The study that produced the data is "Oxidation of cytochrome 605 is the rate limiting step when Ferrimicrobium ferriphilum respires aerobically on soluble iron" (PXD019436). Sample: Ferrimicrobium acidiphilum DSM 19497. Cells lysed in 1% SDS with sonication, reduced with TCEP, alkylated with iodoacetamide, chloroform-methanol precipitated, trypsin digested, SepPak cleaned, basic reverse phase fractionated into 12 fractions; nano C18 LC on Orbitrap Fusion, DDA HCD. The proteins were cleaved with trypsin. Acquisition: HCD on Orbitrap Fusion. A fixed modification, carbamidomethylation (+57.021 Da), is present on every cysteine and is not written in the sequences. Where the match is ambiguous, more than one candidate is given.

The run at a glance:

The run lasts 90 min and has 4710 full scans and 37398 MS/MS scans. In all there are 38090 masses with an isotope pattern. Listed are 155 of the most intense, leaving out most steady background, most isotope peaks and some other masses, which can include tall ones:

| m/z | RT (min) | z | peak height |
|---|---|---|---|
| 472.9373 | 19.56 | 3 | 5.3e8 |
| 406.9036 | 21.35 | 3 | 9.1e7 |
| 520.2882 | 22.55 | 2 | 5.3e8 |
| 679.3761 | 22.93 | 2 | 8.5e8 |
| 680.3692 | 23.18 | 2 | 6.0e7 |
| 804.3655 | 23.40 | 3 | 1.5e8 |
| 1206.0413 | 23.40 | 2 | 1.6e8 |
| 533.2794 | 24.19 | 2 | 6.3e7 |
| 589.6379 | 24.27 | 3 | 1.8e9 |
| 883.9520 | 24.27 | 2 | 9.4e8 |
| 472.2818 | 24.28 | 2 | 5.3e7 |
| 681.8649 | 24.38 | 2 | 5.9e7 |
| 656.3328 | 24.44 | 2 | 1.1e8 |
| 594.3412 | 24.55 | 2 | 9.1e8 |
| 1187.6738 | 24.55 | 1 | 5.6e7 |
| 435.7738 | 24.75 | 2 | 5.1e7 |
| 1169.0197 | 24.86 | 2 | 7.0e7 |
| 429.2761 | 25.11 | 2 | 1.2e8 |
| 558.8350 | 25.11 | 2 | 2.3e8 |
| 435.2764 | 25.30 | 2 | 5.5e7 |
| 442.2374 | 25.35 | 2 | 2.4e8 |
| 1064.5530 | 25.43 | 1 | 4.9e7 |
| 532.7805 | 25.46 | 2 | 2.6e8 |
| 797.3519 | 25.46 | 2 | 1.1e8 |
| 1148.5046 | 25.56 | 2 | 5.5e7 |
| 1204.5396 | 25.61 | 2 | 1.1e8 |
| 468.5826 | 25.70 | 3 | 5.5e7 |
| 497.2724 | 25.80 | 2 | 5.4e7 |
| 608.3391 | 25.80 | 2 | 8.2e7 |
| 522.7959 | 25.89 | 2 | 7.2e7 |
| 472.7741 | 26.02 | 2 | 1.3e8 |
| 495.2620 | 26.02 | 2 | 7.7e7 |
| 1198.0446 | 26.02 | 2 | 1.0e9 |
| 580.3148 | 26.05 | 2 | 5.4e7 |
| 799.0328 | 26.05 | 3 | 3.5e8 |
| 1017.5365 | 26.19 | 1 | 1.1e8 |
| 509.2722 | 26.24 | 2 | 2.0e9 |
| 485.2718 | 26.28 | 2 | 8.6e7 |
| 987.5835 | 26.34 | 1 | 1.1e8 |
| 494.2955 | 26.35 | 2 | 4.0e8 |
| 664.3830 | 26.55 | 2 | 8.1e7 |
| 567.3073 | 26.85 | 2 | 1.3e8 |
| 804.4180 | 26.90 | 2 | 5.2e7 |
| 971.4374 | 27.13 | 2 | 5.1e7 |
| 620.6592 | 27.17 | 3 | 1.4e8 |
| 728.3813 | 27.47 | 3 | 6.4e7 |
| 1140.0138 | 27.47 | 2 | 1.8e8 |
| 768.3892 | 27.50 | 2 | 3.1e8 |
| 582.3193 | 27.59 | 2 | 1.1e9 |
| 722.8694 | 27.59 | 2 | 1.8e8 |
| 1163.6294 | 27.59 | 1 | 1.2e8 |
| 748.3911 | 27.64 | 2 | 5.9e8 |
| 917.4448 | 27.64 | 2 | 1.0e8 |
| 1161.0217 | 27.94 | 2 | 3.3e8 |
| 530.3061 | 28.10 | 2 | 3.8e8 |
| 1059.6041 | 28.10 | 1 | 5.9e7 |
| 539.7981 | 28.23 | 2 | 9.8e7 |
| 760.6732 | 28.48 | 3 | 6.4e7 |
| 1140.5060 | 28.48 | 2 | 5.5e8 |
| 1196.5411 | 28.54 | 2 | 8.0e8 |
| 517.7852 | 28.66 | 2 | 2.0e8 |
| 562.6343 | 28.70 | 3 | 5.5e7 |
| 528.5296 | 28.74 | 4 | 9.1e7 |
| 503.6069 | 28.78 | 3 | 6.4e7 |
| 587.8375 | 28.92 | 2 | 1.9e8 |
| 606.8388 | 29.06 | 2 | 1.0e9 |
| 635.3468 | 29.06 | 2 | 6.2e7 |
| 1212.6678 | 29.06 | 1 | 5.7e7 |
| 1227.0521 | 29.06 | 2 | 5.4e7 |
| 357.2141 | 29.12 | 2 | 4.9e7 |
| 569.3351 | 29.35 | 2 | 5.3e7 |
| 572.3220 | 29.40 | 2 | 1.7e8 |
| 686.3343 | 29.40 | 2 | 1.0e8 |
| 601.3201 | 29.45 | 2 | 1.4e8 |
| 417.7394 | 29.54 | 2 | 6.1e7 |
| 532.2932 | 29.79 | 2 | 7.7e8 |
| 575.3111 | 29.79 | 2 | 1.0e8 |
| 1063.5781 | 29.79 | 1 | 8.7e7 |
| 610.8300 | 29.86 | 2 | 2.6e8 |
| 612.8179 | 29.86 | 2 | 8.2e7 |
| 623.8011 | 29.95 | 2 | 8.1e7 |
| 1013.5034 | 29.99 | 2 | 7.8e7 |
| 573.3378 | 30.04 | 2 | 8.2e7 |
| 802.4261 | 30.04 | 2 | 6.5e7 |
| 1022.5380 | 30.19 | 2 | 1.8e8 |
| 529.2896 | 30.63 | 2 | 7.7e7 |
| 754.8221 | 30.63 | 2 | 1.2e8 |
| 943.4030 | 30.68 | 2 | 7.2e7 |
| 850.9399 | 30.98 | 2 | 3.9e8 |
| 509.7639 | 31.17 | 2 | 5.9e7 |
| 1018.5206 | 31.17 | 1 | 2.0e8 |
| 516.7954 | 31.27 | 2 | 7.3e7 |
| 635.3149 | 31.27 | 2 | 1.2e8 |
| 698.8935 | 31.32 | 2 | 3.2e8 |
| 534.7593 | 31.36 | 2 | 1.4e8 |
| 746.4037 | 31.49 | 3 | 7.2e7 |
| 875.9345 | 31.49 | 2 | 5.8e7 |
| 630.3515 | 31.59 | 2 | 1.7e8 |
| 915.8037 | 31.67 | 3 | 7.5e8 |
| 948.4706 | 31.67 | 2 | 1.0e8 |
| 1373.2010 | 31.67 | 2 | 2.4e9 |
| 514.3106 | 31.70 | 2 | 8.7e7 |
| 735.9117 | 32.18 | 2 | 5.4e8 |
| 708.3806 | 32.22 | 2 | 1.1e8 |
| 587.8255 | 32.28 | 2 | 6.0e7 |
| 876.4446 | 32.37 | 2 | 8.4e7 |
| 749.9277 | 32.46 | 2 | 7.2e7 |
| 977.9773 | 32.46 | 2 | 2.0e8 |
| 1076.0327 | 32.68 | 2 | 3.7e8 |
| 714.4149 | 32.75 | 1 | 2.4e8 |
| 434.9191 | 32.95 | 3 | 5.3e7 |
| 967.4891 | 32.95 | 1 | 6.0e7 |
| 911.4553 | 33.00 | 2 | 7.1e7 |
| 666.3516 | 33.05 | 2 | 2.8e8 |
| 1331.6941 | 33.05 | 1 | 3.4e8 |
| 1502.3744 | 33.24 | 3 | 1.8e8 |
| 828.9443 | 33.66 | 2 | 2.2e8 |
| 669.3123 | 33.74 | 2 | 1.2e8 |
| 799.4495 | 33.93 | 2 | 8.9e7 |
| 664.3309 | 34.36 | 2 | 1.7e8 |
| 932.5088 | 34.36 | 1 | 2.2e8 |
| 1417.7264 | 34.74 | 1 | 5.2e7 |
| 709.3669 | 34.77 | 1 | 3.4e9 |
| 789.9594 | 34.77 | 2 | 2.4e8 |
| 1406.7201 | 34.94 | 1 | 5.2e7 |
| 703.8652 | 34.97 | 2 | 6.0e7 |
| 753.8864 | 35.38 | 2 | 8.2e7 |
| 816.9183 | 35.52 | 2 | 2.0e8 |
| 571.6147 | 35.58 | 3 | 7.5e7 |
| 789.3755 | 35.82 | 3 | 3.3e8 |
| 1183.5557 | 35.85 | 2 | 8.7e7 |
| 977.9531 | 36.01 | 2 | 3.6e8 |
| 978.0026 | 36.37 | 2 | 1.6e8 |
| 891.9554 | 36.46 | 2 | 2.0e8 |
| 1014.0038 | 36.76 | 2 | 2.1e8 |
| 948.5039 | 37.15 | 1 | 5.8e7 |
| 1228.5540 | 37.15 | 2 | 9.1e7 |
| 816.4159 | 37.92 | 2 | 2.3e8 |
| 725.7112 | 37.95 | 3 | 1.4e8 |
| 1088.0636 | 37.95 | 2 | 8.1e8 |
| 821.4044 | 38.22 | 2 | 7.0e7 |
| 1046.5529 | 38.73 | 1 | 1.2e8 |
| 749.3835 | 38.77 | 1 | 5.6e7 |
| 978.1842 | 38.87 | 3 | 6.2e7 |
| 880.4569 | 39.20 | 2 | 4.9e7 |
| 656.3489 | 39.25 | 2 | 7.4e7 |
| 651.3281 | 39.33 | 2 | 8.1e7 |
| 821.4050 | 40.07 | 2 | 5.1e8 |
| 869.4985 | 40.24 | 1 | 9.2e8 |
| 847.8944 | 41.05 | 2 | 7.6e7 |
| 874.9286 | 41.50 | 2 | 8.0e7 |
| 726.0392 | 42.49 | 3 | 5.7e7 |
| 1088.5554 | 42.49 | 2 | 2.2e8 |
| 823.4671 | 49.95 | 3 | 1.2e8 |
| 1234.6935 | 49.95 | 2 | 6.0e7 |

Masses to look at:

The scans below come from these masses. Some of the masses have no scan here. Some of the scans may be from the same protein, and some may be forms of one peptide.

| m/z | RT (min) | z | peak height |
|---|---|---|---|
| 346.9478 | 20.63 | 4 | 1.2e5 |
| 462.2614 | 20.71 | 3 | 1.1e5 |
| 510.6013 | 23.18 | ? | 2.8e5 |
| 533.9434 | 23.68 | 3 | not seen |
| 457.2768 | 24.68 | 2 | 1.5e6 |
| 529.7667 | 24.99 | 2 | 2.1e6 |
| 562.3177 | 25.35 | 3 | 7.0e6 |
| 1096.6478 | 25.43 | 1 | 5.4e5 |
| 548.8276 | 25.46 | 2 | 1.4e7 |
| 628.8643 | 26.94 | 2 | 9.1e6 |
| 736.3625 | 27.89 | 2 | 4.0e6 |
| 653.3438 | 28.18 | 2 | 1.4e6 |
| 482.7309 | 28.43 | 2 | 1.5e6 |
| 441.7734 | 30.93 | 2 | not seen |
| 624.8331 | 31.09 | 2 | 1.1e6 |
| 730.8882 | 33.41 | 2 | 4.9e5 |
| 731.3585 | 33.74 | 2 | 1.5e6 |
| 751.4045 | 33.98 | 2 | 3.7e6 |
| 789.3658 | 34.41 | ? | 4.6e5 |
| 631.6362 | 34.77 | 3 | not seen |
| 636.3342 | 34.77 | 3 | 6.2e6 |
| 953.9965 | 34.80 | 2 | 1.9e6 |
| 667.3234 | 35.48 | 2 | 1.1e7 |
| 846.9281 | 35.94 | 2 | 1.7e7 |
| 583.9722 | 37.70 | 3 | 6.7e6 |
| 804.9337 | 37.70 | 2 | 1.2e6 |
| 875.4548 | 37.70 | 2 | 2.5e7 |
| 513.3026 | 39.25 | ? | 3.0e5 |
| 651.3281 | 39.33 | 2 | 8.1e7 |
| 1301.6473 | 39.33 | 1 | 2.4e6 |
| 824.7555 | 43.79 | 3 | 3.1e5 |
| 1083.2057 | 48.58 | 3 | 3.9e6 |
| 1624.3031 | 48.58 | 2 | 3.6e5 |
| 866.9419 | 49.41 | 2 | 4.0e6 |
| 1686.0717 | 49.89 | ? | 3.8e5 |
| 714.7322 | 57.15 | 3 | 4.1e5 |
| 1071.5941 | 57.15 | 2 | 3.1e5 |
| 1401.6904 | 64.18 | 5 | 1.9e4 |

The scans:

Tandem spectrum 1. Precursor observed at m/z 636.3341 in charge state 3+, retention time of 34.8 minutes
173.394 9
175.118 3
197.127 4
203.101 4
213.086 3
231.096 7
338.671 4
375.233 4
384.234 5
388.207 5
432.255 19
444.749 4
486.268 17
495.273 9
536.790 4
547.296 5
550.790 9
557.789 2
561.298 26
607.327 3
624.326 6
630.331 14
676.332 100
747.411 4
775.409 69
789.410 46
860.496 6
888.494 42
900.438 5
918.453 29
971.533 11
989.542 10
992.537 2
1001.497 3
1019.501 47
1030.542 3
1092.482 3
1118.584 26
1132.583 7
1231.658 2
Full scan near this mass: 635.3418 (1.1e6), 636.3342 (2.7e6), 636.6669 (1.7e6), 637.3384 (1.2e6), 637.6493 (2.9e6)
ID: RQVYEVLTELDQ[Deamidated]GSLR
Match confidence: 99%
Source protein: 2,3,4,5-tetrahydropyridine-2,6-dicarboxylate N-succinyltransferase (dapD, A0A0D8FWR3)
Annotation:
y1	175.118
int. TE-CO	203.101
int. TE-H2O	213.086
int. TE	231.096
b5++	338.671
y3	375.233
b3	384.234
b6++	388.207
y4	432.255
b7++	444.749
b8-H2O++	486.268
b8++	495.273
b4	547.296
b9-H2O++	550.790
y10-H2O++	557.789
y5	561.298
b10-H2O++	607.327
p-H2O+++	630.331
b5	676.332
a6	747.411
b6	775.409
y7	789.410
a7	860.496
b7	888.494
y8-H2O	900.438
y8	918.453
b8-H2O	971.533
b8	989.542
y9-H2O	1001.497
y9	1019.501
b9	1118.584
y10	1132.583
b10	1231.658

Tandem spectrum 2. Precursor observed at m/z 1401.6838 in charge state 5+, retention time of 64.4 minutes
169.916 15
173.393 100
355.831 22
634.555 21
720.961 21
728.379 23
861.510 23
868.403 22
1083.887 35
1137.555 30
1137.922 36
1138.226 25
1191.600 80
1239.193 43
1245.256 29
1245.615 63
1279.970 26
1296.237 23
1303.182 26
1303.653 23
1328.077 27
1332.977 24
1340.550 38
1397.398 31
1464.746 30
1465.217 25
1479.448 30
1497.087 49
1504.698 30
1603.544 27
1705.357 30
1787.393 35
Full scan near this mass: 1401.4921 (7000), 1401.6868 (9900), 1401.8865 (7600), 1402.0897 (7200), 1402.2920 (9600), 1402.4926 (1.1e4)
ID: unassigned

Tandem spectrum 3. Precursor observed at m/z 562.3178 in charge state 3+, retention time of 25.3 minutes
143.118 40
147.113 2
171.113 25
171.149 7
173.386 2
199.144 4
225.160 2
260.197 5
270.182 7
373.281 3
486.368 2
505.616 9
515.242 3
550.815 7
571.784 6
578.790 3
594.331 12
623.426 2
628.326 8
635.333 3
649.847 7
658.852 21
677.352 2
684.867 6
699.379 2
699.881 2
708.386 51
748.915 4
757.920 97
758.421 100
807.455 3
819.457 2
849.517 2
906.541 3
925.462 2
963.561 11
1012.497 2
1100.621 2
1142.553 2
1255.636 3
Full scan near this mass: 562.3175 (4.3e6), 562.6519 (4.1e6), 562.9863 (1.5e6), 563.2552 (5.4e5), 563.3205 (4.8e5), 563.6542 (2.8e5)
ID: AVVVESHGGPEHLLLK
Match confidence: 99%
Source protein: Quinone oxidoreductase 1 (qorA, A0A0D8FQQ3)
Annotation:
a2	143.118
y1	147.113
b2	171.113
int. VV-CO	171.149
int. VV	199.144
y2	260.197
b3	270.182
y3	373.281
y4	486.368
y14+++	505.616
y10++	550.815
y11++	594.331
y5	623.426
y12-H2O++	649.847
y12++	658.852
y13-H2O++	699.379
y13-H2O++ isotope	699.881
y13++	708.386
y14-H2O++	748.915
y14++	757.920
y14++ isotope	758.421
y15++	807.455
y7	849.517
y8	906.541
y9	963.561
y10	1100.621

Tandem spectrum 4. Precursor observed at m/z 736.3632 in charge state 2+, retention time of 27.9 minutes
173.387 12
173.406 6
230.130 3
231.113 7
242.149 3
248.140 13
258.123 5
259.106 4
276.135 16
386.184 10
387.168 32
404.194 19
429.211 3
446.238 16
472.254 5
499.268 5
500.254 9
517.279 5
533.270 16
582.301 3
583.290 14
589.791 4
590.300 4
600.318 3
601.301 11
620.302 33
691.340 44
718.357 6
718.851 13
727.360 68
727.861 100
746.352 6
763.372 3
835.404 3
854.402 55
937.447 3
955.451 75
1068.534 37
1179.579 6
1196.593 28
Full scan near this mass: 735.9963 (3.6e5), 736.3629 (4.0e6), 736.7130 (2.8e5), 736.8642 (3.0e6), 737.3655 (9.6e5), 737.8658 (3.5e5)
ID: QFQLTYASSPSSR
Match confidence: 99%
Source protein: Lipoprotein (FEAC_28390, A0A0D8FR37)
Annotation:
int. QL	242.149
a2	248.140
b2-H2O	258.123
b2-NH3	259.106
b2	276.135
b3-H2O	386.184
b3-NH3	387.168
b3	404.194
y4-NH3	429.211
y4	446.238
b4-H2O	499.268
b4-NH3	500.254
b4	517.279
y5	533.270
y11-H2O++	589.791
b5-H2O	600.318
b5-NH3	601.301
y6	620.302
y7	691.340
p-H2O++	727.360
p-H2O++ isotope	727.861
b6-H2O	763.372
b7-NH3	835.404
y8	854.402
y9-H2O	937.447
y9	955.451
y10	1068.534
y11	1196.593

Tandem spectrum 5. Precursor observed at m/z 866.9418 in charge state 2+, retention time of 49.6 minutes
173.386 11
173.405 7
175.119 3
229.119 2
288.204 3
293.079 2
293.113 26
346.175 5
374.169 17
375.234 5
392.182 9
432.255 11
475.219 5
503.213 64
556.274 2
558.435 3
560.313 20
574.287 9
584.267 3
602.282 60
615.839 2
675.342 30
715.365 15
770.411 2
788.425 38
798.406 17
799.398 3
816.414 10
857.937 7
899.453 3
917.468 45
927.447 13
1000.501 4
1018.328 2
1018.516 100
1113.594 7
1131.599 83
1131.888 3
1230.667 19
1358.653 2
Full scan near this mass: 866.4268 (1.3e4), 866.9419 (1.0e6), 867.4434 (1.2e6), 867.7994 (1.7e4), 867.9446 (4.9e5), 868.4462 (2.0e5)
Relative to scan 1, the neutral mass is about 174.11 Da lighter. Shared peaks include scan 1's y1, y3 and y4.
ID: [Gln->pyro-Glu]-QVYEVLTELDQGSLR
Match confidence: 99%
Source protein: 2,3,4,5-tetrahydropyridine-2,6-dicarboxylate N-succinyltransferase (dapD, A0A0D8FWR3)
Annotation:
y1	175.119
int. EV	229.119
y2	288.204
int. YE	293.113
a3	346.175
b3	374.169
y3	375.234
int. VYE	392.182
y4	432.255
a4	475.219
b4	503.213
y5	560.313
a5	574.287
b5-H2O	584.267
b5	602.282
y11++	615.839
y6	675.342
b6	715.365
y7-H2O	770.411
y7	788.425
b7-H2O	798.406
b7	816.414
p-H2O++	857.937
y8-H2O	899.453
y8	917.468
b8-H2O	927.447
y9-H2O	1000.501
y9	1018.516
y10-H2O	1113.594
y10	1131.599
y11	1230.667
b12	1358.653

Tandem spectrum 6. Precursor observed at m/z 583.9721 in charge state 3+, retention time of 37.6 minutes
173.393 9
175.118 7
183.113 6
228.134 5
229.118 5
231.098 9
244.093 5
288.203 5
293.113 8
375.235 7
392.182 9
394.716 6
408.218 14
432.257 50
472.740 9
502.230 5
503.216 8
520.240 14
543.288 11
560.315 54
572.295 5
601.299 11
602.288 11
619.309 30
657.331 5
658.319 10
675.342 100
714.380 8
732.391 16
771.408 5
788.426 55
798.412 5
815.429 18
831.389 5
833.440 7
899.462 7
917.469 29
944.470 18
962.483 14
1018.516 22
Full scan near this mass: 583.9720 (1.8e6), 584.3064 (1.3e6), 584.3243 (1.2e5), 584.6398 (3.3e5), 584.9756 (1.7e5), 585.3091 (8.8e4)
Relative to scan 5, this peptide measures about 17.03 Da heavier. The peaks in common include scan 5's y2, y3, y4, y5, y6, y7, y8 and y9. Shifted by that mass: that scan's b4 to 520.240, b5 to 619.309, b6 to 732.391, b7 to 833.440.
ID: QVYEVLTELDQGSLR
Match confidence: 99%
Source protein: 2,3,4,5-tetrahydropyridine-2,6-dicarboxylate N-succinyltransferase (dapD, A0A0D8FWR3)
Annotation:
y1	175.118
b2	228.134
int. EV	229.118
int. TE	231.098
int. DQ	244.093
y2	288.203
int. YE	293.113
y3	375.235
int. VYE	392.182
y7++	394.716
y4	432.257
b4-H2O	502.230
b4-NH3	503.216
b4	520.240
y5-NH3	543.288
y5	560.315
b5-H2O	601.299
b5-NH3	602.288
b5	619.309
y6-H2O	657.331
y6-NH3	658.319
y6	675.342
b6-H2O	714.380
b6	732.391
y7	788.426
b7-H2O	815.429
b7	833.440
y8-H2O	899.462
y8	917.469
b8-H2O	944.470
b8	962.483
y9	1018.516

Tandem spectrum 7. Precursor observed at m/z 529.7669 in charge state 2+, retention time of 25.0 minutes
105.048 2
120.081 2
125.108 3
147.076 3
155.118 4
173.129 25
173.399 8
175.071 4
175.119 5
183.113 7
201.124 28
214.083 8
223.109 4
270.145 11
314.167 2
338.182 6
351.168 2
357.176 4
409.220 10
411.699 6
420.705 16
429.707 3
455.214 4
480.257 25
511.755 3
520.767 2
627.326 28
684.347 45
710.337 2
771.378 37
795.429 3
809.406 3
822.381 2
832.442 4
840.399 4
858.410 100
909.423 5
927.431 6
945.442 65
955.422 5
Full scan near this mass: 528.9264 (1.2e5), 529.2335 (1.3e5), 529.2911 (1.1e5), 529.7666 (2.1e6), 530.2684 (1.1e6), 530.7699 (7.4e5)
ID: LSSSGFAAYR
Match confidence: 99%
Source protein: Putative diguanylate cyclase YfiN (yfiN, A0A0D8FU95)
Annotation:
imm(F)	120.081
int. SS-CO	147.076
a2	173.129
int. SS	175.071
y1	175.119
b2-H2O	183.113
b2	201.124
b3-H2O	270.145
y5++	314.167
y2	338.182
b4-H2O	357.176
y3	409.220
y8-H2O++	420.705
y8++	429.707
y4	480.257
p-H2O++	520.767
y5	627.326
y6	684.347
y7	771.378
y8-H2O	840.399
y8	858.410
y9-H2O	927.431
y9	945.442

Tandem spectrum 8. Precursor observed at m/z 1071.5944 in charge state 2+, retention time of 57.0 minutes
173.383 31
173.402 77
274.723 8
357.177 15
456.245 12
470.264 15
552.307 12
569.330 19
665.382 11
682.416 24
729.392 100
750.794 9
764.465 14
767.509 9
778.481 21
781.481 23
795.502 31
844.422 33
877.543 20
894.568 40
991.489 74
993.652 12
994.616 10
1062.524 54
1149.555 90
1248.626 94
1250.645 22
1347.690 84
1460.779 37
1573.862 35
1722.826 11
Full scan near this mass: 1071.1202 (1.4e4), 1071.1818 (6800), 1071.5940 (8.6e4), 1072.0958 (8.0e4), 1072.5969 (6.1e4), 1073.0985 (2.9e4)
ID: LNELVLLVVSAFDPSLEQR
Match confidence: 99%
Source protein: TIGR04255 family protein (FEAC_19990, A0A0D8FTL0)
Annotation:
b3	357.177
int. NELV	456.245
b4	470.264
b5-NH3	552.307
b5	569.330
b6-NH3	665.382
b6	682.416
y6	729.392
a7	767.509
b7-NH3	778.481
b7	795.502
y7	844.422
b8-NH3	877.543
b8	894.568
y8	991.489
y9	1062.524
y10	1149.555
y11	1248.626
y12	1347.690
y13	1460.779
y14	1573.862

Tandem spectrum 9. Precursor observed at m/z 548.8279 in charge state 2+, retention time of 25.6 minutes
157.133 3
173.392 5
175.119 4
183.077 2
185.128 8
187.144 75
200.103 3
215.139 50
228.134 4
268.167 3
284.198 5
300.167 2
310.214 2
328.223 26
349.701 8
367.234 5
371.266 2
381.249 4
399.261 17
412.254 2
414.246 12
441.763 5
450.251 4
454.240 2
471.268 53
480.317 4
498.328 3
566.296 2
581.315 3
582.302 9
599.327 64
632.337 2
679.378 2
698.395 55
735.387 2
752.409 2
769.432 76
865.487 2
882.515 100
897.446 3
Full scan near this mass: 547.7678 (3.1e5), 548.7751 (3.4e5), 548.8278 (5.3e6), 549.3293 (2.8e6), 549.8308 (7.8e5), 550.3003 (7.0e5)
ID: TILAVQGPAAR
Match confidence: 99%
Source protein: aminomethyltransferase (gcvT, A0A0D8FXL8)
Annotation:
int. LA-CO	157.133
y1	175.119
int. LA	185.128
a2	187.144
b2	215.139
int. VQ	228.134
int. LAV	284.198
y6++	300.167
b3-H2O	310.214
b3	328.223
y7++	349.701
a4	371.266
b4-H2O	381.249
b4	399.261
int. LAVQ	412.254
y4	414.246
y9++	441.763
y5-NH3	454.240
y5	471.268
b5-H2O	480.317
b5	498.328
y6-NH3	582.302
y6	599.327
y7	698.395
y8-NH3	752.409
y8	769.432
y9-NH3	865.487
y9	882.515

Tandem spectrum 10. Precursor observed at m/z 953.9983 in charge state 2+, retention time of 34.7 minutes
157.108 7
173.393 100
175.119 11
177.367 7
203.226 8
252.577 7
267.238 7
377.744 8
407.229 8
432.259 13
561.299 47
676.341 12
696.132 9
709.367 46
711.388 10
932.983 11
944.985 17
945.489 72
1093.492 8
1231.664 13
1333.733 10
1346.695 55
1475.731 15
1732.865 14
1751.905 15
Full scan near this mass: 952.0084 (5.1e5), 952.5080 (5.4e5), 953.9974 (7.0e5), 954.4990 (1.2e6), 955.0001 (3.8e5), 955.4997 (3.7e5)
Same neutral mass as scan 1, in a different charge state and at about the same time. Shared peaks include that scan's b5, b10, y1, y4 and y5.
ID: RQVYEVLTELDQ[Deamidated]GSLR
Match confidence: 90%
Source protein: 2,3,4,5-tetrahydropyridine-2,6-dicarboxylate N-succinyltransferase (dapD, A0A0D8FWR3)
Annotation:
y1-H2O	157.108
y1	175.119
y4	432.259
y5	561.299
b5	676.341
p-H2O++	944.985
p-NH3++	945.489
b10	1231.664
b11	1346.695
b12	1475.731
b15	1732.865

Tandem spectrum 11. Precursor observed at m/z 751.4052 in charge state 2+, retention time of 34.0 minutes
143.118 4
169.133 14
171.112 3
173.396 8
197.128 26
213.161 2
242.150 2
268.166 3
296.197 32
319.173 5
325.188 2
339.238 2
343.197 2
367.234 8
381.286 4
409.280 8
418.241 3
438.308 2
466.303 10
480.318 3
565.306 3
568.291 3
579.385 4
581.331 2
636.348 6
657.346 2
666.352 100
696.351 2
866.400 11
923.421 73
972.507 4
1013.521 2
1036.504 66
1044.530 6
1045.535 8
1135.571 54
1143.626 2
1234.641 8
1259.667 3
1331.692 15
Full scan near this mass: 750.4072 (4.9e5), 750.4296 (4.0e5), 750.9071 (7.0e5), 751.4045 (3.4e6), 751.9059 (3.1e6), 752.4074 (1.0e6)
ID: AVPVVIGDDAFVGSR
Match confidence: 99%
Source protein: 2,3,4,5-tetrahydropyridine-2,6-dicarboxylate N-succinyltransferase (dapD, A0A0D8FWR3)
Annotation:
a2	143.118
int. VP-CO	169.133
b2	171.112
int. VP	197.128
int. VI	213.161
b3	268.166
int. VPV	296.197
y3	319.173
a4	339.238
b4	367.234
int. PVVI	409.280
y4	418.241
a5	438.308
b5	466.303
y5	565.306
y11++	568.291
b6	579.385
int. PVVIGD	581.331
y6	636.348
y13-H2O++	657.346
y13++	666.352
y8	866.400
y9	923.421
y10	1036.504
y11	1135.571
y12	1234.641
y13	1331.692

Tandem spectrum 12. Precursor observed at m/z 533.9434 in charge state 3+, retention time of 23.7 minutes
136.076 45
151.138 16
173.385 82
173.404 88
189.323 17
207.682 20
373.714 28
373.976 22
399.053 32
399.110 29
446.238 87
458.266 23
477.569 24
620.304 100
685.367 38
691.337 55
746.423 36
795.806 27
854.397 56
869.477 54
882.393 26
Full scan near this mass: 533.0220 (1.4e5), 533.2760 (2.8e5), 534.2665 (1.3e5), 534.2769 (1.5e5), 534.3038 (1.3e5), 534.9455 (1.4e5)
Against scan 4, this peptide measures about 128.10 Da heavier. Shared peaks include that scan's y4, y6, y7 and y8.
ID: KQFQLTYASSPSSR
Match confidence: 90%
Source protein: Lipoprotein (FEAC_28390, A0A0D8FR37)
Annotation:
imm(Y)	136.076
b6++	373.714
y4	446.238
y6	620.304
y7	691.337
b6	746.423
y8	854.397

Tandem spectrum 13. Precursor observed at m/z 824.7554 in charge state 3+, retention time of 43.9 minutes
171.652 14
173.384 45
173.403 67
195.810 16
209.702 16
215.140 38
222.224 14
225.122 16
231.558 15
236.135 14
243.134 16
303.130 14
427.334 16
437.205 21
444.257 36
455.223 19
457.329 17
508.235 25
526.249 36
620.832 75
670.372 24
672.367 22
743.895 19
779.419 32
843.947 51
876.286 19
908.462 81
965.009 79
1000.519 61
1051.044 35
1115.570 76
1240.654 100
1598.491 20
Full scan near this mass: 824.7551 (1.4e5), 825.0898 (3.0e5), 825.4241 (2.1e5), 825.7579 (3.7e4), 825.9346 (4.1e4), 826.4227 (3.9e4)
ID: EIETALEEAFVPDLKDLDPTAR
Match confidence: 99%
Source protein: Hydroxyacylglutathione hydrolase (gloB1, A0A0D8FVL8)
Annotation:
a2	215.140
b2-H2O	225.122
b2	243.134
y4	444.257
b5-H2O	526.249
y11++	620.832
y12++	670.372
y6	672.367
y13++	743.895
y14++	779.419
y15++	843.947
y16++	908.462
y17++	965.009
y18++	1000.519
y19++	1051.044
y20++	1115.570
y11	1240.654

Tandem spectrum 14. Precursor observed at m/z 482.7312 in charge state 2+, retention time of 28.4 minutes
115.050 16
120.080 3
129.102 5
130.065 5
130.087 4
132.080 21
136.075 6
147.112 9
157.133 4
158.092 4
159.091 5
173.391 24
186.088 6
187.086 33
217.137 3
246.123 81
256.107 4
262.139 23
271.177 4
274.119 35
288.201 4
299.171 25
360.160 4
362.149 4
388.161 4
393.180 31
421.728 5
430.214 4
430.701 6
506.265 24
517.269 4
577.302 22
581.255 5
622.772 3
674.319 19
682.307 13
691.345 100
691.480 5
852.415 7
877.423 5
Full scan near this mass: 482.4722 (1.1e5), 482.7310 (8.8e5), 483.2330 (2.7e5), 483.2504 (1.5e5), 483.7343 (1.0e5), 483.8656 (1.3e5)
ID: SWNALMDK
Match confidence: 99%
Source protein: Uncharacterized protein (FEAC_26860, A0A0D8FRK7)
Annotation:
y1-H2O	129.102
y1-NH3	130.087
y1	147.112
int. NA-CO	158.092
imm(W)	159.091
int. NA	186.088
a2	246.123
b2-H2O	256.107
y2	262.139
b2	274.119
int. NAL	299.171
int. LMD	360.160
b3	388.161
y3	393.180
y7-H2O++	430.214
y7-NH3++	430.701
y4	506.265
y5	577.302
y6-NH3	674.319
y6	691.345
y7	877.423

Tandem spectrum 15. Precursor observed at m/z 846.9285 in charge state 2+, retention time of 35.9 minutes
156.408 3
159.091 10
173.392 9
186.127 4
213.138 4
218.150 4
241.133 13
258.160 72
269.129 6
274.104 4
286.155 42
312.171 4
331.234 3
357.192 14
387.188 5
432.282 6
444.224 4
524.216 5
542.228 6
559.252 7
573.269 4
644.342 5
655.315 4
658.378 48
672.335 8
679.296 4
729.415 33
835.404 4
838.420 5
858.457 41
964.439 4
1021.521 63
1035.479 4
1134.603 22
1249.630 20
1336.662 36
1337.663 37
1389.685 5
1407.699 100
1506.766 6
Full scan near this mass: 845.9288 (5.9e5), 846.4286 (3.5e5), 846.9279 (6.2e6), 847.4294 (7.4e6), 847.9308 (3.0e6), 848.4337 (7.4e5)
ID: WVASDLYEAPETLAK
Match confidence: 99%
Source protein: Ubiquinone biosynthesis O-methyltransferase (ubiG2, A0A0D8FUY8)
Annotation:
imm(W)	159.091
y2	218.150
a2	258.160
int. ASD	274.104
b2	286.155
y3	331.234
b3	357.192
int. ASDL	387.188
y4	432.282
b4	444.224
b5	559.252
a6	644.342
y6	658.378
b6	672.335
y7	729.415
b7	835.404
p-NH3++	838.420
y8	858.457
b8	964.439
y9	1021.521
b9	1035.479
y10	1134.603
y11	1249.630
y12	1336.662
y12 isotope	1337.663
y13-H2O	1389.685
y13	1407.699
y14	1506.766

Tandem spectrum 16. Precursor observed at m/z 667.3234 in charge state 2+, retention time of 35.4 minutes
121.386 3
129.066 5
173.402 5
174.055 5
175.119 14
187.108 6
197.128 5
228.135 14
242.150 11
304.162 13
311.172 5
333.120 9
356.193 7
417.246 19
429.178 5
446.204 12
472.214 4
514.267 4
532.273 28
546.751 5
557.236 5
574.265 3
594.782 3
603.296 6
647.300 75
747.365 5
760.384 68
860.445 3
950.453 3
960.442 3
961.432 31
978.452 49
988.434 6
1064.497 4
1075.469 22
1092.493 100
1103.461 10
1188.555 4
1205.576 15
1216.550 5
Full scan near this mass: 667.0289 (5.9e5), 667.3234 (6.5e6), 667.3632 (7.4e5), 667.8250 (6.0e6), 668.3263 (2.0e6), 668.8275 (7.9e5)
ID: GALNW[Dioxidation]LDDIER
Match confidence: 90%
Source protein: Ubiquinone biosynthesis O-methyltransferase (ubiG2, A0A0D8FUY8)
Annotation:
b2	129.066
y1	175.119
int. LN	228.135
b3	242.150
y2	304.162
int. NW[Dioxidation]	333.120
b4	356.193
y3	417.246
int. LNW[Dioxidation]	446.204
y4-H2O	514.267
y4	532.273
y8++	546.751
b5-NH3	557.236
b5	574.265
y9-NH3++	594.782
y9++	603.296
y5	647.300
y6	760.384
y7-H2O	960.442
y7-NH3	961.432
y7	978.452
y8-NH3	1075.469
y8	1092.493
y9-NH3	1188.555
y9	1205.576

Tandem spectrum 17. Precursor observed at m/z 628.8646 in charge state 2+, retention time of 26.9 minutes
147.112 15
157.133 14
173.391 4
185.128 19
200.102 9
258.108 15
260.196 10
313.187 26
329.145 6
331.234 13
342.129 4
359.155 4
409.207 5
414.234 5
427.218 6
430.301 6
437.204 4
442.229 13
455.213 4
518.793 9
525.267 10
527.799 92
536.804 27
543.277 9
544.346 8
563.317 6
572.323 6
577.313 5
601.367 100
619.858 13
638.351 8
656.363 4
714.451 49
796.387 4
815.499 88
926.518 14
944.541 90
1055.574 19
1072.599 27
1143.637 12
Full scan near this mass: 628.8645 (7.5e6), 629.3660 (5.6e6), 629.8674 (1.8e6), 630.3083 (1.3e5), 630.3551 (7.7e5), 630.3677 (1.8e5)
ID: LAQETIGNVAIK
Match confidence: 99%
Source protein: Large ribosomal subunit assembly factor BipA (typA, A0A0D8FY38)
Annotation:
y1	147.112
a2	157.133
b2	185.128
int. AQ	200.102
int. QE	258.108
y2	260.196
b3	313.187
int. AQE	329.145
y3	331.234
int. QET	359.155
a4	414.234
y4	430.301
b4	442.229
b5-H2O	525.267
y10-H2O++	527.799
y10++	536.804
b5	543.277
y5	544.346
y11-H2O++	563.317
y11++	572.323
y6	601.367
p-H2O++	619.858
b6-H2O	638.351
b6	656.363
y7	714.451
y8	815.499
y9	944.541
y10-NH3	1055.574
y10	1072.599
y11	1143.637

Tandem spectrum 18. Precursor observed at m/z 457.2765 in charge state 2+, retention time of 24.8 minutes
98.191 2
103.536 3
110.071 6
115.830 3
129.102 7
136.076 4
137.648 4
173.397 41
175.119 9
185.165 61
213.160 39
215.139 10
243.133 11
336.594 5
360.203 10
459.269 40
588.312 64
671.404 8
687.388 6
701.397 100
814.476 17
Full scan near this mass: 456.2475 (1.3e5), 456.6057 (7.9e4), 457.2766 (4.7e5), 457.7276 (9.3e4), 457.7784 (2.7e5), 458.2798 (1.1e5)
ID: VLIEVANR
Match confidence: 99%
Source protein: Putative diguanylate cyclase YfiN (yfiN, A0A0D8FU95)
Annotation:
y1	175.119
a2	185.165
b2	213.160
int. IE-CO	215.139
int. IE	243.133
y3	360.203
y4	459.269
y5	588.312
y6	701.397
y7	814.476

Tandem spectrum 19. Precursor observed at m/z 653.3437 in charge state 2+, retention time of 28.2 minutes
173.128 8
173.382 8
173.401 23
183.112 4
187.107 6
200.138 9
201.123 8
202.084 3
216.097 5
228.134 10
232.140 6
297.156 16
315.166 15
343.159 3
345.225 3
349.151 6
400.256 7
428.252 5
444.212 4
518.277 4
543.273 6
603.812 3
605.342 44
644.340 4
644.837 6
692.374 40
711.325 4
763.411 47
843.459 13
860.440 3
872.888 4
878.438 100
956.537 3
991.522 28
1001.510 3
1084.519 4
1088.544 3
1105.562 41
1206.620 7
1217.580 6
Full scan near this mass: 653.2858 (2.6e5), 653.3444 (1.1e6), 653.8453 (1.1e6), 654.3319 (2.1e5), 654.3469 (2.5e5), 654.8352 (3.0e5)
ID: VTNLDASPYLGR
Match confidence: 99%
Source protein: Large ribosomal subunit assembly factor BipA (typA, A0A0D8FY38)
Annotation:
a2	173.128
b2-H2O	183.112
int. NL-CO	200.138
b2	201.123
int. TN	216.097
int. NL	228.134
y2	232.140
b3-H2O	297.156
b3	315.166
int. NLD	343.159
y3	345.225
a4	400.256
b4	428.252
int. TNLD	444.212
b5	543.273
y11++	603.812
y5	605.342
p-H2O++	644.340
p-NH3++	644.837
y6	692.374
y7	763.411
y8	878.438
y9	991.522
y10-NH3	1088.544
y10	1105.562
y11	1206.620

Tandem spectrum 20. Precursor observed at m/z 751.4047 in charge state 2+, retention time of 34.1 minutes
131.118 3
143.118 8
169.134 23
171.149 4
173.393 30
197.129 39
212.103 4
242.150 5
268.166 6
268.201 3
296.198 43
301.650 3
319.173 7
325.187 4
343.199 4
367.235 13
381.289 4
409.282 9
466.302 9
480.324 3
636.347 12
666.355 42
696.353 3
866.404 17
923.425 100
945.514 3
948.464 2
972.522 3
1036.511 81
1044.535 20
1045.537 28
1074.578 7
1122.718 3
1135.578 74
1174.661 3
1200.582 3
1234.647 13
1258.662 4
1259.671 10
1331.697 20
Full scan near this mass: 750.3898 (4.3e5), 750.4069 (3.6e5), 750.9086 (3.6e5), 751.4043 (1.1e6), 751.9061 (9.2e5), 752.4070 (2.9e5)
Same precursor as scan 11 and at about the same time. Shared peaks include scan 11's y6, y8, y9, y10, y11, y12, y13 and y13++.
ID: AVPVVIGDDAFVGSR
Match confidence: 99%
Source protein: 2,3,4,5-tetrahydropyridine-2,6-dicarboxylate N-succinyltransferase (dapD, A0A0D8FWR3)
Annotation:
a2	143.118
int. VP-CO	169.134
int. VP	197.129
b3	268.166
int. VPV	296.198
y3	319.173
b4	367.235
int. PVVI	409.282
b5	466.302
y6	636.347
y13++	666.355
y8	866.404
y9	923.425
y10	1036.511
y11	1135.578
y12	1234.647
y13	1331.697

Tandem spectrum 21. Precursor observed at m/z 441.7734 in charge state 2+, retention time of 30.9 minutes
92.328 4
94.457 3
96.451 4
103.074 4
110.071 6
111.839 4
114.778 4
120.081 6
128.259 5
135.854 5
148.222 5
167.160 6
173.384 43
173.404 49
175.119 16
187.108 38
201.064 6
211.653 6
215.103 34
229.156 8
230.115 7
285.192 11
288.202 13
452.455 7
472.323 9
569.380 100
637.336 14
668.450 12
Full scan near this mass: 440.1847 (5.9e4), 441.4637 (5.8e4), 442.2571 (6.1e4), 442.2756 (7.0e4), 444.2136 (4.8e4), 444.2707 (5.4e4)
ID: DVVPILAR
Match confidence: 80%
Source protein: tRNA(Ile)-lysidine synthase (tilS, A0A0D8FVJ9), if the peptide is right
Annotation:
y1	175.119
a2	187.108
b2	215.103
y5++	285.192
y4	472.323
y5	569.380
y6	668.450

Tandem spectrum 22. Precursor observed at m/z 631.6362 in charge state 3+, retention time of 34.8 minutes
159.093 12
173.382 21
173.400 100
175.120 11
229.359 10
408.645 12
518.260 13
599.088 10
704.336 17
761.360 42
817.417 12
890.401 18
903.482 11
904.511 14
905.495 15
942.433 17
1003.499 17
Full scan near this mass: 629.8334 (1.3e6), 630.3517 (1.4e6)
ID: PVIHSPEGWEGWIDDR
Match confidence: 90%
Source protein: TIGR04255 family protein (FEAC_19990, A0A0D8FTL0)
Annotation:
imm(W)	159.093
y1	175.120
y4	518.260
y5	704.336
y6	761.360
b8	817.417
y7	890.401
b9	1003.499

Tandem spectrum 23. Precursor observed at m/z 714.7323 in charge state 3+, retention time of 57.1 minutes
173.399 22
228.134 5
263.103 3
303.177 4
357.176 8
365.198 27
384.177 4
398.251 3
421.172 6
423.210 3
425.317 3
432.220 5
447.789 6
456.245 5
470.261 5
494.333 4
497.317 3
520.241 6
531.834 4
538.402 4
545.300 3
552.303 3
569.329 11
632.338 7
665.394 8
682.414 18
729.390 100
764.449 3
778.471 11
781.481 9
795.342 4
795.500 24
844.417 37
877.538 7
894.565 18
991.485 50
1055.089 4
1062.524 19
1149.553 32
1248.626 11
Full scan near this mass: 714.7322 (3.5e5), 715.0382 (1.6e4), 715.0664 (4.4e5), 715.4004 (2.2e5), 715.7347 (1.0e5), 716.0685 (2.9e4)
The same neutral mass as scan 8, at another charge and at about the same time. Shared peaks include that scan's b7, b8, y6, y7, y8, y9, y10 and y11.
ID: LNELVLLVVSAFDPSLEQR
Match confidence: 99%
Source protein: TIGR04255 family protein (FEAC_19990, A0A0D8FTL0)
Annotation:
b2	228.134
int. FD	263.103
y2	303.177
b3	357.176
y6++	365.198
int. SAFD	421.172
y3	432.220
int. NELV	456.245
b4	470.261
y4	545.300
b5-NH3	552.303
b5	569.329
y5	632.338
b6-NH3	665.394
b6	682.414
y6	729.390
b7-NH3	778.471
b7	795.500
y7	844.417
b8-NH3	877.538
b8	894.565
y8	991.485
y9	1062.524
y10	1149.553
y11	1248.626

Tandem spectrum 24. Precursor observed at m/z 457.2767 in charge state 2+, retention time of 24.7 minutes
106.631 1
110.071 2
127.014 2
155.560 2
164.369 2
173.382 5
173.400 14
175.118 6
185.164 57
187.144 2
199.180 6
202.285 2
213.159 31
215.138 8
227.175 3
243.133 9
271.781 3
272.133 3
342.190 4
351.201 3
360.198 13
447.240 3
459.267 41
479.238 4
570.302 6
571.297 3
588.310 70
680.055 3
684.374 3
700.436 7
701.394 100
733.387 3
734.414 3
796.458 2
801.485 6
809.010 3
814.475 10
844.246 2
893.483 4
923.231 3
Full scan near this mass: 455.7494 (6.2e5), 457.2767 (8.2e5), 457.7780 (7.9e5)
The same precursor as scan 18 and at about the same time. Recurring here: scan 18's b2, y1, y3, y4, y5, y6 and y7.
ID: VLIEVANR
Match confidence: 99%
Source protein: Putative diguanylate cyclase YfiN (yfiN, A0A0D8FU95)
Annotation:
y1	175.118
a2	185.164
int. LI-CO	199.180
b2	213.159
int. IE-CO	215.138
int. LI	227.175
int. IE	243.133
y2-NH3	272.133
y3-H2O	342.190
y6++	351.201
y3	360.198
y4	459.267
y5-H2O	570.302
y5	588.310
y6	701.394
y7	814.475

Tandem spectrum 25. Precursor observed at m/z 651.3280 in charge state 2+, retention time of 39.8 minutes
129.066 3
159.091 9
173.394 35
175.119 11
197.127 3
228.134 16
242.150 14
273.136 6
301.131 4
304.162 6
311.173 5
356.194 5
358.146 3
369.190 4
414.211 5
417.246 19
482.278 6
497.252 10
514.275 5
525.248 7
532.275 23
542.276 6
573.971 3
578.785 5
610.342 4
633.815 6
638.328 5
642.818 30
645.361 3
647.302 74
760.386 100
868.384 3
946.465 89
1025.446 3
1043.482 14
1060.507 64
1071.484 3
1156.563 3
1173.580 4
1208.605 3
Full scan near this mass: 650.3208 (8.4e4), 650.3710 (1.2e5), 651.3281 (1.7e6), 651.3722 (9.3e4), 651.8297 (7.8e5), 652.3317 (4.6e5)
Relative to scan 16, the neutral mass is about 31.99 Da lighter. Shared peaks include that scan's b3, b4, y1, y2, y3, y4, y5 and y6. Shifted by that mass: scan 16's b5 to 542.276, y7 to 946.465, y8 to 1060.507, y9 to 1173.580.
ID: GALNWLDDIER
Match confidence: 99%
Source protein: Ubiquinone biosynthesis O-methyltransferase (ubiG2, A0A0D8FUY8)
Annotation:
b2	129.066
imm(W)	159.091
y1	175.119
int. LN	228.134
b3	242.150
int. NW-CO	273.136
int. NW	301.131
y2	304.162
b4	356.194
int. LNW	414.211
y3	417.246
a5	514.275
b5-NH3	525.248
y4	532.275
b5	542.276
y9-NH3++	578.785
b6-NH3	638.328
p-NH3++	642.818
y5	647.302
y6	760.386
b8-NH3	868.384
y7	946.465
y8-NH3	1043.482
y8	1060.507
y9-NH3	1156.563
y9	1173.580

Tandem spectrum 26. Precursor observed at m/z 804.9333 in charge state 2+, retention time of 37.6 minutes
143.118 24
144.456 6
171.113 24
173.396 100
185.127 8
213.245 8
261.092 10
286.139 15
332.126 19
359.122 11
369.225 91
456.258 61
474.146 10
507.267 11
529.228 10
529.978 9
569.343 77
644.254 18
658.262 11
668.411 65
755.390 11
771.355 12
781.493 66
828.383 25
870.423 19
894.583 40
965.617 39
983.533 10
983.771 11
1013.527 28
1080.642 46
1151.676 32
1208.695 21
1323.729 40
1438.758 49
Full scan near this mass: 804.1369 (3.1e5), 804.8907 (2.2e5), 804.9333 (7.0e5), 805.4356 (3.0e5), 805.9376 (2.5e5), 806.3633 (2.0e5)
ID: AVDN[Deamidated]GADALLVLSPPR
Match confidence: 99%
Source protein: 4-hydroxy-tetrahydrodipicolinate synthase (dapA2, A0A0D8FVR2)
Annotation:
a2	143.118
b2	171.113
b3	286.139
int. DN[Deamidated]GA	359.122
y3	369.225
y4	456.258
b6	529.228
y5	569.343
b7	644.254
y6	668.411
y7	781.493
b9	828.383
y8	894.583
y9	965.617
y10	1080.642
y11	1151.676
y12	1208.695
y13	1323.729
y14	1438.758

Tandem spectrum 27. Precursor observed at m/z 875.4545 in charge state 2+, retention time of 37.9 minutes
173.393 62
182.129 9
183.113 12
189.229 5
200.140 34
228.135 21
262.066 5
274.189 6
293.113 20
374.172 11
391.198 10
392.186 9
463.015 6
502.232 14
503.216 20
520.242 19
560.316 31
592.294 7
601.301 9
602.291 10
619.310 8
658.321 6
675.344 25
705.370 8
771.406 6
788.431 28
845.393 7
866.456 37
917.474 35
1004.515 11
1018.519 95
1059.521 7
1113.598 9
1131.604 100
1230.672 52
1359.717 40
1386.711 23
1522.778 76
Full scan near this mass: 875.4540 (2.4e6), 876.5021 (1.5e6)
Same neutral mass as scan 6, at another charge and at about the same time. The peaks in common include that scan's b2, b4, b5, y5, y6, y7, y8 and y9.
ID: QVYEVLTELDQGSLR
Match confidence: 99%
Source protein: 2,3,4,5-tetrahydropyridine-2,6-dicarboxylate N-succinyltransferase (dapD, A0A0D8FWR3)
Annotation:
a2	200.140
b2	228.135
int. YE	293.113
b3-NH3	374.172
b3	391.198
int. VYE	392.186
b4-H2O	502.232
b4-NH3	503.216
b4	520.242
y5	560.316
b5-H2O	601.301
b5	619.310
y6-NH3	658.321
y6	675.344
y7-NH3	771.406
y7	788.431
p-H2O++	866.456
y8	917.474
y9	1018.519
y10-H2O	1113.598
y10	1131.604
y11	1230.672
y12	1359.717
y13	1522.778

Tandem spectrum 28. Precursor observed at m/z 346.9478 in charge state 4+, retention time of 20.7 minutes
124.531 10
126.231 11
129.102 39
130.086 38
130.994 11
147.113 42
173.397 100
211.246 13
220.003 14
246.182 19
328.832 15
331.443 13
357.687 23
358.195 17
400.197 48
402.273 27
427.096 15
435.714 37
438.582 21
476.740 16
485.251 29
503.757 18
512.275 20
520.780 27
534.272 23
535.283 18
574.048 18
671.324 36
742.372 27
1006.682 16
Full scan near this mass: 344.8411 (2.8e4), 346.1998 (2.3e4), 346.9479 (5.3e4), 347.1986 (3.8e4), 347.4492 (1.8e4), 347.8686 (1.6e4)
ID: ATRFEHQLGVVK
Match confidence: 99%
Source protein: Glycine/sarcosine N-methyltransferase (FEAC_15990, A0A0D8FTR3)
Annotation:
y1-H2O	129.102
y1-NH3	130.086
y1	147.113
y2	246.182
y4	402.273
b7++	435.714
y11+++	438.582
int. TRFE	534.272
b6	742.372

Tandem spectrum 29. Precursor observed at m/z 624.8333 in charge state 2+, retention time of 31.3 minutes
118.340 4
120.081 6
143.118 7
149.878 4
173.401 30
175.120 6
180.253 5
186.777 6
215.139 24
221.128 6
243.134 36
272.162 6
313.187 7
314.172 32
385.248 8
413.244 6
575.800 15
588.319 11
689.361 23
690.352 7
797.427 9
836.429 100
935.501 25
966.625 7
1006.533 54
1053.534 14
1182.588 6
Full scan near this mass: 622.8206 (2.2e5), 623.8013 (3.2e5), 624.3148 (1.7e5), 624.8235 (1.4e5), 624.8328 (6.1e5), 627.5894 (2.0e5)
ID: LQ[Deamidated]AVFTNDLAR
Match confidence: 95%
Source protein: aminomethyltransferase (gcvT, A0A0D8FXL8)
Annotation:
imm(F)	120.081
y1	175.120
a2	215.139
b2	243.134
b3	314.172
a4	385.248
b4	413.244
y5	588.319
y6	689.361
y7	836.429
y8	935.501
y9	1006.533

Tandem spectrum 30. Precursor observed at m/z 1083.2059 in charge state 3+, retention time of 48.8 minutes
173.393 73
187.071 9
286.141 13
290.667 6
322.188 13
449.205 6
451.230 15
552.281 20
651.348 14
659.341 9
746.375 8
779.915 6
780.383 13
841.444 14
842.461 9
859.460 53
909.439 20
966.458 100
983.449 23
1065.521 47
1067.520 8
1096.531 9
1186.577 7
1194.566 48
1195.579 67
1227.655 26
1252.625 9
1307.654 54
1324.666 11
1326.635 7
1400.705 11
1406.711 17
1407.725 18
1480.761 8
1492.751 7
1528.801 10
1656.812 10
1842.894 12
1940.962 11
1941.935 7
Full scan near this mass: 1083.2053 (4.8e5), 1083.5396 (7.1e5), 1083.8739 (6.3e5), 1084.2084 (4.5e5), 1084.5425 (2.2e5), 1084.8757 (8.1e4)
ID: EGVYPLSLPTGIGNEGAGEVIEVGEEVTEFR
Match confidence: 98%
Source protein: Quinone oxidoreductase 1 (qorA, A0A0D8FQQ3)
Annotation:
b2	187.071
b3	286.141
y2	322.188
b4	449.205
y3	451.230
y4	552.281
y5	651.348
b6	659.341
b7	746.375
y6	780.383
b8-H2O	841.444
b8	859.460
y7	909.439
y8	966.458
y9	1065.521
y20++	1067.520
y23-NH3++	1186.577
y10	1194.566
y10 isotope	1195.579
b12	1227.655
y11	1307.654
y12	1406.711
y12 isotope	1407.725
b20	1940.962

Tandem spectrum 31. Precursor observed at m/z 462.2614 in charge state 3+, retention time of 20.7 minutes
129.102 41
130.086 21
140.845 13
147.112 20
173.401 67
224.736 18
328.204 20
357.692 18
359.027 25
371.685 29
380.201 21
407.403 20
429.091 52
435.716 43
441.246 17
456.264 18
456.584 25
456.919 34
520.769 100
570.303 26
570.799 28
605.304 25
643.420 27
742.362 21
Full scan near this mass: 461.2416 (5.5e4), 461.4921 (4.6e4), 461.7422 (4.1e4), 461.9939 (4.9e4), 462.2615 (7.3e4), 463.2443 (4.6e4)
Same neutral mass as scan 28, at another charge and at about the same time. Shared peaks include scan 28's b6, b7++ and y1.
ID: ATRFEHQLGVVK
Match confidence: 99%
Source protein: Glycine/sarcosine N-methyltransferase (FEAC_15990, A0A0D8FTR3)
Annotation:
y1-H2O	129.102
y1-NH3	130.086
y1	147.112
b6++	371.685
b7++	435.716
p-H2O+++	456.264
p-NH3+++	456.584
p-NH3+++ isotope	456.919
b9++	520.769
b10++	570.303
b10++ isotope	570.799
b5	605.304
y6	643.420
b6	742.362

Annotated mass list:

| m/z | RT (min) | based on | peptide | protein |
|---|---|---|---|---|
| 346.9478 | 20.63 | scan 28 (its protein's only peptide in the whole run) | ATRFEHQLGVVK | Glycine/sarcosine N-methyltransferase (A0A0D8FTR3) (rests on one peptide) |
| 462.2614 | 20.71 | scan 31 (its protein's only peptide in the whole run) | ATRFEHQLGVVK | Glycine/sarcosine N-methyltransferase (A0A0D8FTR3) (rests on one peptide) |
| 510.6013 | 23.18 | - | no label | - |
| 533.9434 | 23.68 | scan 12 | KQFQLTYASSPSSR | Lipoprotein (A0A0D8FR37) |
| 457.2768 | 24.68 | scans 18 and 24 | VLIEVANR | yfiN |
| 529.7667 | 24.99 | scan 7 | LSSSGFAAYR | yfiN |
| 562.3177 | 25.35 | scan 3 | AVVVESHGGPEHLLLK | qorA |
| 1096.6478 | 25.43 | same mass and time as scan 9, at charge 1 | TILAVQGPAAR | gcvT |
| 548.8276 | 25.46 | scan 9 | TILAVQGPAAR | gcvT |
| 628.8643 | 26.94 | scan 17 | LAQETIGNVAIK | typA |
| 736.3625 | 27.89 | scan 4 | QFQLTYASSPSSR | Lipoprotein (A0A0D8FR37) |
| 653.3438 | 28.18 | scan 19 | VTNLDASPYLGR | typA |
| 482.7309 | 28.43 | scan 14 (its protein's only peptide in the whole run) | SWNALMDK | Uncharacterized protein (A0A0D8FRK7) (rests on one peptide) |
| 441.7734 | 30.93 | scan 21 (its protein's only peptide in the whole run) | DVVPILAR (uncertain) | tilS, if the peptide is right (rests on one peptide) |
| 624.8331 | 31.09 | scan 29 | LQ[Deamidated]AVFTNDLAR | gcvT |
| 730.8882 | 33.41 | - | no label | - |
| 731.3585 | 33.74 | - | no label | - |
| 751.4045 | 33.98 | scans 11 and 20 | AVPVVIGDDAFVGSR | dapD |
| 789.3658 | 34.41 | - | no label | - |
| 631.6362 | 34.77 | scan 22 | PVIHSPEGWEGWIDDR | TIGR04255 family protein (A0A0D8FTL0) |
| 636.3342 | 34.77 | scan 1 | RQVYEVLTELDQ[Deamidated]GSLR | dapD |
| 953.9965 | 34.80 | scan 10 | RQVYEVLTELDQ[Deamidated]GSLR | dapD |
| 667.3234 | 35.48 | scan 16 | GALNW[Dioxidation]LDDIER | ubiG2 |
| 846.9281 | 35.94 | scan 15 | WVASDLYEAPETLAK | ubiG2 |
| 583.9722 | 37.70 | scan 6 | QVYEVLTELDQGSLR | dapD |
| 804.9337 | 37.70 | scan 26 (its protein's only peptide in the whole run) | AVDN[Deamidated]GADALLVLSPPR | dapA2 (rests on one peptide) |
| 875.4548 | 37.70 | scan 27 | QVYEVLTELDQGSLR | dapD |
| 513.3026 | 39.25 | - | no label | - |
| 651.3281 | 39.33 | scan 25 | GALNWLDDIER | ubiG2 |
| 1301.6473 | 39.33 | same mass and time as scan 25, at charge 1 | GALNWLDDIER | ubiG2 |
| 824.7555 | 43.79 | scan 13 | EIETALEEAFVPDLKDLDPTAR | gloB1 |
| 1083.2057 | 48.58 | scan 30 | EGVYPLSLPTGIGNEGAGEVIEVGEEVTEFR | qorA |
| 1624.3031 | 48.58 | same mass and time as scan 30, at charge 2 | EGVYPLSLPTGIGNEGAGEVIEVGEEVTEFR | qorA |
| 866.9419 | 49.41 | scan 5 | [Gln->pyro-Glu]-QVYEVLTELDQGSLR | dapD |
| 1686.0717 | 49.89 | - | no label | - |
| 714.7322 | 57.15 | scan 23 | LNELVLLVVSAFDPSLEQR | TIGR04255 family protein (A0A0D8FTL0) |
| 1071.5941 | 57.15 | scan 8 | LNELVLLVVSAFDPSLEQR | TIGR04255 family protein (A0A0D8FTL0) |
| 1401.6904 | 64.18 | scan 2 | no label | - |

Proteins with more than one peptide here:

- Scans 1, 5, 6, 10, 11, 20 and 27: 3 peptides of 2,3,4,5-tetrahydropyridine-2,6-dicarboxylate N-succinyltransferase (dapD, A0A0D8FWR3). These scans cover residues 26-41 and 166-180 of its 274 residues.
- Scans 3 and 30: 2 peptides of Quinone oxidoreductase 1 (qorA, A0A0D8FQQ3). These scans cover residues 3-18 and 48-78 of its 318 residues.
- Scans 4 and 12: 2 peptides of Lipoprotein (FEAC_28390, A0A0D8FR37). These scans cover residues 77-90 of its 147 residues.
- Scans 7, 18 and 24: 2 peptides of Putative diguanylate cyclase YfiN (yfiN, A0A0D8FU95). These scans cover residues 289-306 of its 382 residues.
- Scans 8, 22 and 23: 2 peptides of TIGR04255 family protein (FEAC_19990, A0A0D8FTL0). These scans cover residues 116-134 and 146-161 of its 261 residues.
- Scans 9 and 29: 2 peptides of aminomethyltransferase (gcvT, A0A0D8FXL8). These scans cover residues 67-77 and 135-145 of its 346 residues.
- Scans 15, 16 and 25: 2 peptides of Ubiquinone biosynthesis O-methyltransferase (ubiG2, A0A0D8FUY8). These scans cover residues 102-116 and 126-136 of its 269 residues.
- Scans 17 and 19: 2 peptides of Large ribosomal subunit assembly factor BipA (typA, A0A0D8FY38). These scans cover residues 209-220 and 335-346 of its 606 residues.